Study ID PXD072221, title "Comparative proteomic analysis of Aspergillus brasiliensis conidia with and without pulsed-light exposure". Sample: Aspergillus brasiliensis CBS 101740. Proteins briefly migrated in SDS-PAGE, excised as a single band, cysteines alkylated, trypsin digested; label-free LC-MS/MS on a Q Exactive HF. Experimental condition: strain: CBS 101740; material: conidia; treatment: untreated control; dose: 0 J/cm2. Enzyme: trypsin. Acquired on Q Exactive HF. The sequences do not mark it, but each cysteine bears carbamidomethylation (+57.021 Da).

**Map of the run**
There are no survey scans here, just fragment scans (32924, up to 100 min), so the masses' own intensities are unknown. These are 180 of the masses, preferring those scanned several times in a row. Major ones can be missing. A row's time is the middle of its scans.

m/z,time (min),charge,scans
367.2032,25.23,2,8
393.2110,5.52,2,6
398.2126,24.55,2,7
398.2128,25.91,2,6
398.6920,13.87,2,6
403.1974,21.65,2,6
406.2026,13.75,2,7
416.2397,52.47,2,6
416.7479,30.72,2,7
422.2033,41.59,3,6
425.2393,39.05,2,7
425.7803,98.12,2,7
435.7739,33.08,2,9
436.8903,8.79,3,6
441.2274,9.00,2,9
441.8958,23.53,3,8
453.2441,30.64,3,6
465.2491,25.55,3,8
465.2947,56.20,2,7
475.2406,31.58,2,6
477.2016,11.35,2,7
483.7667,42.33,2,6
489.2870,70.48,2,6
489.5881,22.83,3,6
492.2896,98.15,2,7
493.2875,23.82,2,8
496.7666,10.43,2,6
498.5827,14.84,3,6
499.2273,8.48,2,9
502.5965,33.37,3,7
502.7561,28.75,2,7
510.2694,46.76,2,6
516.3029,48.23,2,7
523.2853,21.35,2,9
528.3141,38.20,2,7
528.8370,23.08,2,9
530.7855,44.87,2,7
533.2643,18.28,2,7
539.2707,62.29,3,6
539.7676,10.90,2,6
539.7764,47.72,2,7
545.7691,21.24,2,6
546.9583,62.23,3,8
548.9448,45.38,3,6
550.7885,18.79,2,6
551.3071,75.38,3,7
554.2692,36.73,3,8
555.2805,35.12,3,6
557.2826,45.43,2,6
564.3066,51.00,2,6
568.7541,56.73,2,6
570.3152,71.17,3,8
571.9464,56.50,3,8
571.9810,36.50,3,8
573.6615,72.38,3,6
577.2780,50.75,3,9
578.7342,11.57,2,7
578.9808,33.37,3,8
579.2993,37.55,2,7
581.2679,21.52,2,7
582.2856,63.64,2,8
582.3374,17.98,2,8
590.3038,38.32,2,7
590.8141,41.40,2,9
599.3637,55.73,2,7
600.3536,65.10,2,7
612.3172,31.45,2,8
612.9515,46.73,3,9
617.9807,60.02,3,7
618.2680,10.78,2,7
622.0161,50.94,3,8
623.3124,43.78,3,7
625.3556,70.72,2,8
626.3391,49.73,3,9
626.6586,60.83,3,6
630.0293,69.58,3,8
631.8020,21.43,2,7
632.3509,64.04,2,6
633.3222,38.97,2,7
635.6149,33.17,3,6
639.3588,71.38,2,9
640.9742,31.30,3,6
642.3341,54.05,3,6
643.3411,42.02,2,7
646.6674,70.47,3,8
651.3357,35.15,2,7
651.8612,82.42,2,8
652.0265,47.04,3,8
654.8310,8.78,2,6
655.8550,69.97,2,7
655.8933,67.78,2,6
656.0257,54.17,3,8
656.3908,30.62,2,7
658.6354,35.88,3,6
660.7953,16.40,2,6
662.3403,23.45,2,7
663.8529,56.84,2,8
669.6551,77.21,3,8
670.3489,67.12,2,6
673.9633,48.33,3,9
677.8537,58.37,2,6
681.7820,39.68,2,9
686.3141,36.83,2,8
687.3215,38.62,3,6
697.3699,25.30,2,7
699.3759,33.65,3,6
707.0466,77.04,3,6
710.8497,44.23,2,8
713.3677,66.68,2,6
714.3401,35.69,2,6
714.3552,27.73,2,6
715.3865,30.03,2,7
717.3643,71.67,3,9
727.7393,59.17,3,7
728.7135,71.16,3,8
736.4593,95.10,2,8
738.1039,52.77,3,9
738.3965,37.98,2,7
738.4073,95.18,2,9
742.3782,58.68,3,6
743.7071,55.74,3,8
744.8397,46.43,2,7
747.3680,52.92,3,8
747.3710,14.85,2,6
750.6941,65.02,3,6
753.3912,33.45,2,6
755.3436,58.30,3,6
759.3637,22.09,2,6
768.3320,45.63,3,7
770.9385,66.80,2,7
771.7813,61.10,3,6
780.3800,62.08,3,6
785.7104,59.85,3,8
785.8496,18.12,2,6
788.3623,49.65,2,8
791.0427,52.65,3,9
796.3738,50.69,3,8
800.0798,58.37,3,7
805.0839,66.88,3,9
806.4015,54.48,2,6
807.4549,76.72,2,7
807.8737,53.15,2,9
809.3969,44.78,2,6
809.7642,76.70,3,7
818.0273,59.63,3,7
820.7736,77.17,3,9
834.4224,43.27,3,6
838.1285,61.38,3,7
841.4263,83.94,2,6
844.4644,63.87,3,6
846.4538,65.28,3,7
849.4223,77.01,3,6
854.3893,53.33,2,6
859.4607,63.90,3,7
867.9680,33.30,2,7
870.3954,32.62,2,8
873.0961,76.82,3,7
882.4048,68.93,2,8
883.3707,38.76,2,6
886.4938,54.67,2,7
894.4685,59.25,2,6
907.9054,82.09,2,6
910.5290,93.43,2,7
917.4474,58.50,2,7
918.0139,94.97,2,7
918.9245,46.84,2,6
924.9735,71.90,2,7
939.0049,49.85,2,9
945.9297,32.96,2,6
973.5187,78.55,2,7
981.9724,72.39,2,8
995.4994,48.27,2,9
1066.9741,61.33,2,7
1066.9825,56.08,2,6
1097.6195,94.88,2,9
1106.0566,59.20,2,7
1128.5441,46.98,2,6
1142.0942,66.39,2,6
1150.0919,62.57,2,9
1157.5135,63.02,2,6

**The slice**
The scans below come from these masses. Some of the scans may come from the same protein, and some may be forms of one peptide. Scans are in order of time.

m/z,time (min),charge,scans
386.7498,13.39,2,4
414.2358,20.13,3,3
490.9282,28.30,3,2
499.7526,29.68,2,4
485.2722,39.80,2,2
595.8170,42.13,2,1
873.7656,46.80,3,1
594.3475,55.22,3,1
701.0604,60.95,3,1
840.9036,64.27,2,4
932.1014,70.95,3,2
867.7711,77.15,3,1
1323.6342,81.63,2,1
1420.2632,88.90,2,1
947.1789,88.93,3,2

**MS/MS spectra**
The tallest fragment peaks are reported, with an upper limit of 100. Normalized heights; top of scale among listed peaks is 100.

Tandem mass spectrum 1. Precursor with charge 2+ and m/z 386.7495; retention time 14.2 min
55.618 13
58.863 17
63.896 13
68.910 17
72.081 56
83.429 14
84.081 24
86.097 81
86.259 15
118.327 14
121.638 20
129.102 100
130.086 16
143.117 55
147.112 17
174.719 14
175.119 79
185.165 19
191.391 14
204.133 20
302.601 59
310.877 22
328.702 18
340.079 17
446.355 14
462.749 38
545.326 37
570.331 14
Possible sequences: not identified

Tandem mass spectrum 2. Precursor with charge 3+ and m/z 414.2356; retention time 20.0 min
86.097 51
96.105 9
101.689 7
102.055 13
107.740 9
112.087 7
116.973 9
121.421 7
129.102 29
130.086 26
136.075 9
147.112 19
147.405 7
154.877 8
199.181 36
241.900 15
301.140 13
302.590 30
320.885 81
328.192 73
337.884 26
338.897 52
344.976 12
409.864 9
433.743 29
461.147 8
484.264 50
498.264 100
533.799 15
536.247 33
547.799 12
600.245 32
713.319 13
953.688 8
Possible sequences: unassigned

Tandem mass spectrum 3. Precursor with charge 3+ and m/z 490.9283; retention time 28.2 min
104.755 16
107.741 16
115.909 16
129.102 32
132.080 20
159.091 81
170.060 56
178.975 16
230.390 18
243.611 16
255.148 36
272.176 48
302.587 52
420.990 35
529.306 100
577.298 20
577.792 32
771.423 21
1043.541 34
Possible sequences:
#1 KASIEQQWIDPR (toss-up, 60%)
From: Septin-type G domain-containing protein (ASPBRDRAFT_45605, A0A1L9UCF7), if the peptide is right
Fragment matches: [(272.176, "y2"), (529.306, "b5"), (255.148, "y2-NH3"), (159.091, "imm(W)")]

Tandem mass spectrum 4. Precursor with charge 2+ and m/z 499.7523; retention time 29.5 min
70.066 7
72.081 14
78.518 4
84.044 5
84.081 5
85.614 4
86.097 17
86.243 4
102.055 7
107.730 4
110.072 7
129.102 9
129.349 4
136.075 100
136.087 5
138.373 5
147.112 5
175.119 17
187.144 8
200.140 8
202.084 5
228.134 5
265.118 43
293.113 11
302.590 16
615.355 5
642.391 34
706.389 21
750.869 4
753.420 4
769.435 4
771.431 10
Possible sequences: not identified

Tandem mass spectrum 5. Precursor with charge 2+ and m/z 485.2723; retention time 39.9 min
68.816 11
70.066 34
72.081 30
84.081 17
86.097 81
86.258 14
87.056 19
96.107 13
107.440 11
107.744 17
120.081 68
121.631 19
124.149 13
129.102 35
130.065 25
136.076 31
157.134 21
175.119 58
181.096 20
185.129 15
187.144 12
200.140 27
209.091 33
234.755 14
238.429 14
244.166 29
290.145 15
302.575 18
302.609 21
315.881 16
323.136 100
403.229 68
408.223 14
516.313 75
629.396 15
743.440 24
Possible sequences:
#1 EPNLIIDR (near certain, 99%)
From: Rieske domain-containing protein (ASPBRDRAFT_200894, A0A1L9U4J5)
Fragment matches: [(175.119, "y1"), (290.145, "y2"), (403.229, "y3"), (516.313, "y4"), (629.396, "y5"), (743.440, "y6"), (209.091, "b2-H2O"), (323.136, "b3-H2O"), (70.066, "imm(P)"), (86.097, "imm(L/I)"), (87.056, "imm(N)")]

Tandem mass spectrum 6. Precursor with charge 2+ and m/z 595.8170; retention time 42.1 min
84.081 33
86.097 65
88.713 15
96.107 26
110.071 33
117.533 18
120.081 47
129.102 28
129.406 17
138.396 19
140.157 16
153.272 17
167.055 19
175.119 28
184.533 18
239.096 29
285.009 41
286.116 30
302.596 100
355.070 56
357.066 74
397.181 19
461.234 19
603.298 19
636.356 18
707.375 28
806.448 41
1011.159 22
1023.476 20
Possible sequences:
#1 NGNVVAGGSLFR (very likely, 85%)
From: MIF4G domain-containing protein (ASPBRDRAFT_195873, A0A1L9UJ41)
Fragment matches: [(175.119, "y1"), (636.356, "y6"), (707.375, "y7"), (806.448, "y8"), (286.116, "b3"), (86.097, "imm(L/I)"), (120.081, "imm(F)")]

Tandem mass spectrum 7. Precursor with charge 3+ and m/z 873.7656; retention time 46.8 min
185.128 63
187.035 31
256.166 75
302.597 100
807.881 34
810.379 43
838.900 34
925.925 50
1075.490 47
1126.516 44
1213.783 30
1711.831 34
Possible sequences:
#1 LAALTGEISSGPGAQDEEMKDATVTK (toss-up, 60%)
From: PCI domain-containing protein (ASPBRDRAFT_190948, A0A1L9V1I8), if the peptide is right
Fragment matches: [(810.379, "y15++"), (838.900, "y16++"), (925.925, "y18++"), (1075.490, "y21++"), (185.128, "b2"), (256.166, "b3")]

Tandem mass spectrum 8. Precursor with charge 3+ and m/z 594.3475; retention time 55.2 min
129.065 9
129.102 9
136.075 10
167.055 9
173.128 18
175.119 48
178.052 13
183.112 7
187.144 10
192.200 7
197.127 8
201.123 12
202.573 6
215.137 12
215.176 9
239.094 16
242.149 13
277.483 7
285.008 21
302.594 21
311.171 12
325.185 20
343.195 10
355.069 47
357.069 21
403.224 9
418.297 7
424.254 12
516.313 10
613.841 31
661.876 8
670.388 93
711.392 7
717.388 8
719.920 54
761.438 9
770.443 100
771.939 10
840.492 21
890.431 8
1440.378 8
Relative to scan 5, this peptide measures about 811.49 Da heavier. The peaks in common include scan 5's y1, y3 and y4.
Possible sequences:
#1 GAITVITREPNLIIDR (near certain, 99%)
From: Rieske domain-containing protein (ASPBRDRAFT_200894, A0A1L9U4J5)
Fragment matches: [(175.119, "y1"), (403.224, "y3"), (516.313, "y4"), (840.492, "y7"), (613.841, "y10++"), (670.388, "y11++"), (719.920, "y12++"), (770.443, "y13++"), (129.065, "b2"), (242.149, "b3"), (343.195, "b4"), (661.876, "y11-NH3++"), (761.438, "y13-H2O++"), (325.185, "b4-H2O"), (424.254, "b5-H2O"), (173.128, "internal TV-CO"), (183.112, "internal TV-H2O"), (187.144, "internal IT-CO"), (197.127, "internal IT-H2O"), (201.123, "internal TV"), (215.137, "internal IT")]

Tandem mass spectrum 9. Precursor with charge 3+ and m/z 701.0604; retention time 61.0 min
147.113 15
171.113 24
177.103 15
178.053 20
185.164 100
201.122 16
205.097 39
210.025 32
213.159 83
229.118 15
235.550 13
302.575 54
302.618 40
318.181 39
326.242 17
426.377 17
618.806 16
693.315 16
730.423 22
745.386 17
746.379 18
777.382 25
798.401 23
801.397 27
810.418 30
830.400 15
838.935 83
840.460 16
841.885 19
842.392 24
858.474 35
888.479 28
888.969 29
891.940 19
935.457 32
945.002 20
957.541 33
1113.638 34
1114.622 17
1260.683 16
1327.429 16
Possible sequences:
#1 LVIVGGGSGTFGVVQAIRENK (near certain, 99%)
From: Rieske domain-containing protein (ASPBRDRAFT_200894, A0A1L9U4J5)
Fragment matches: [(147.113, "y1"), (730.423, "y6"), (858.474, "y7"), (957.541, "y8"), (1113.638, "y10"), (1260.683, "y11"), (810.418, "y16++"), (838.935, "y17++"), (888.479, "y18++"), (945.002, "y19++"), (213.159, "b2"), (326.242, "b3"), (840.460, "y7-H2O"), (185.164, "a2"), (177.103, "internal FG-CO"), (205.097, "internal FG")]

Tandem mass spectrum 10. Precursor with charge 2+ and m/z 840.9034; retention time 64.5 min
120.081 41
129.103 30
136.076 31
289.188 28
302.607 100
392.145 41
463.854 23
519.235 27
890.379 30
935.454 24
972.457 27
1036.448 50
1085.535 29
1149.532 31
Possible sequences:
#1 LSTTEIEQM[+15.9949]IDDAAK (very likely, 90%)
From: Endoplasmic reticulum chaperone BIP (ASPBRDRAFT_42852, A0A1L9UIM5)
Fragment matches: [(289.188, "y3"), (519.235, "y5"), (1036.448, "y9"), (1149.532, "y10"), (129.103, "y1-H2O"), (890.379, "y8-NH3"), (972.457, "y9-CH4SO")]

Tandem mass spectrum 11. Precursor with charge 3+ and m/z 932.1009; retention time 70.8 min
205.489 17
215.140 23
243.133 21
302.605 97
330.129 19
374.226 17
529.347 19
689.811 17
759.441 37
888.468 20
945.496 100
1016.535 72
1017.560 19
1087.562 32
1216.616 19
Possible sequences:
#1 ELETFQKEEDEAEEAAGETEVLAAR (very likely, 90%)
From: PCI domain-containing protein (ASPBRDRAFT_190948, A0A1L9V1I8)
Fragment matches: [(529.347, "y5"), (759.441, "y7"), (888.468, "y8"), (945.496, "y9"), (1016.535, "y10"), (1087.562, "y11"), (1216.616, "y12"), (243.133, "b2"), (689.811, "b11++"), (215.140, "a2"), (330.129, "internal EAE")]

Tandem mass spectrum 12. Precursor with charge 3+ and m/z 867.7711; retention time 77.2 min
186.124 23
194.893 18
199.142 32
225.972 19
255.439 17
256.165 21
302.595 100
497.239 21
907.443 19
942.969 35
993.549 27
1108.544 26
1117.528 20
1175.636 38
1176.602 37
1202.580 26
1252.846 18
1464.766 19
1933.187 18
Possible sequences:
#1 VVGLNSM[+15.9949]ASDFGVTVDYLDRDLAK (very likely, 90%)
From: PCI domain-containing protein (ASPBRDRAFT_190948, A0A1L9V1I8)
Fragment matches: [(993.549, "y8"), (1108.544, "y9"), (1464.766, "y13"), (907.443, "y16++"), (942.969, "y17++"), (199.142, "b2"), (256.165, "b3")]

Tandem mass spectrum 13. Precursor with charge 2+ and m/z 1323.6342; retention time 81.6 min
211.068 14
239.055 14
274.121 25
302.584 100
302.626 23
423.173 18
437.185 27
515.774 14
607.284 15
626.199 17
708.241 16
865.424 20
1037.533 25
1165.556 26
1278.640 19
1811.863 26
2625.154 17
Possible sequences:
#1 LCYVALDFEQEIQTASQSSSLEK (very likely, 90%)
From: Actin, gamma (ASPBRDRAFT_46489, A0A1L9UBY1)
Fragment matches: [(865.424, "y8"), (1165.556, "y11"), (1278.640, "y12"), (1811.863, "y16"), (274.121, "b2"), (437.185, "b3"), (607.284, "b5")]

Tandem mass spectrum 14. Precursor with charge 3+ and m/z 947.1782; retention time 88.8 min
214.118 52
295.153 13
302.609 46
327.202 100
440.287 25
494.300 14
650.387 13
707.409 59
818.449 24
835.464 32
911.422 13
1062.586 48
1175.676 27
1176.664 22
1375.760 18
Possible sequences:
#1 NVLIYDLGGGTFDVSLLNIQGGVFTVK (very likely, 90%)
From: Endoplasmic reticulum chaperone BIP (ASPBRDRAFT_42852, A0A1L9UIM5)
Fragment matches: [(494.300, "y4"), (650.387, "y6"), (707.409, "y7"), (835.464, "y8"), (1062.586, "y10"), (1175.676, "y11"), (214.118, "b2"), (327.202, "b3"), (440.287, "b4"), (818.449, "y8-NH3")]

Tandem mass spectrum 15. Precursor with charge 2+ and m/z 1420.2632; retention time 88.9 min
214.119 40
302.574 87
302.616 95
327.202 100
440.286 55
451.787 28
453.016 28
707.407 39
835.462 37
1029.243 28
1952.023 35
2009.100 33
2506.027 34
The same neutral mass as scan 14, at another charge and at about the same time. Recurring here: scan 14's b2, b3, b4, y7 and y8.
Possible sequences:
#1 NVLIYDLGGGTFDVSLLNIQGGVFTVK (very likely, 90%)
From: Endoplasmic reticulum chaperone BIP (ASPBRDRAFT_42852, A0A1L9UIM5)
Fragment matches: [(707.407, "y7"), (835.462, "y8"), (1952.023, "y19"), (2009.100, "y20"), (214.119, "b2"), (327.202, "b3"), (440.286, "b4")]

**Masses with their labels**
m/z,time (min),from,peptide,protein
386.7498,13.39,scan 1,unknown,-
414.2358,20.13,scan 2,unknown,-
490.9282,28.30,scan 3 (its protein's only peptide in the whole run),KASIEQQWIDPR (uncertain),"Septin-type G domain-containing protein (A0A1L9UCF7), if the peptide is right (rests on one peptide)"
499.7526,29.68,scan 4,unknown,-
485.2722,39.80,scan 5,EPNLIIDR,Rieske domain-containing protein (A0A1L9U4J5)
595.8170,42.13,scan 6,NGNVVAGGSLFR,MIF4G domain-containing protein (A0A1L9UJ41)
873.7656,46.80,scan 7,LAALTGEISSGPGAQDEEMKDATVTK (uncertain),"PCI domain-containing protein (A0A1L9V1I8), if the peptide is right"
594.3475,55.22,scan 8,GAITVITREPNLIIDR,Rieske domain-containing protein (A0A1L9U4J5)
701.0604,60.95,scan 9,LVIVGGGSGTFGVVQAIRENK,Rieske domain-containing protein (A0A1L9U4J5)
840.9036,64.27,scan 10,LSTTEIEQM[+15.9949]IDDAAK,Endoplasmic reticulum chaperone BIP (A0A1L9UIM5)
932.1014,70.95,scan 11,ELETFQKEEDEAEEAAGETEVLAAR,PCI domain-containing protein (A0A1L9V1I8)
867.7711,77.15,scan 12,VVGLNSM[+15.9949]ASDFGVTVDYLDRDLAK,PCI domain-containing protein (A0A1L9V1I8)
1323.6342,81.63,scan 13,LCYVALDFEQEIQTASQSSSLEK,"Actin, gamma (A0A1L9UBY1)"
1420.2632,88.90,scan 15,NVLIYDLGGGTFDVSLLNIQGGVFTVK,Endoplasmic reticulum chaperone BIP (A0A1L9UIM5)
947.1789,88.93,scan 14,NVLIYDLGGGTFDVSLLNIQGGVFTVK,Endoplasmic reticulum chaperone BIP (A0A1L9UIM5)

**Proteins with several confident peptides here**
- Scans 5, 8 and 9: 3 peptides of Rieske domain-containing protein (ASPBRDRAFT_200894, A0A1L9U4J5). These scans cover residues 133-153 and 156-171 of its 556 residues.
- Scans 10, 14 and 15: 2 peptides of Endoplasmic reticulum chaperone BIP (ASPBRDRAFT_42852, A0A1L9UIM5). These scans cover residues 198-224 and 515-529 of its 614 residues.
- Scans 11 and 12: 2 peptides of PCI domain-containing protein (ASPBRDRAFT_190948, A0A1L9V1I8). These scans cover residues 112-136 and 406-429 of its 488 residues. Scan 7 may belong here too.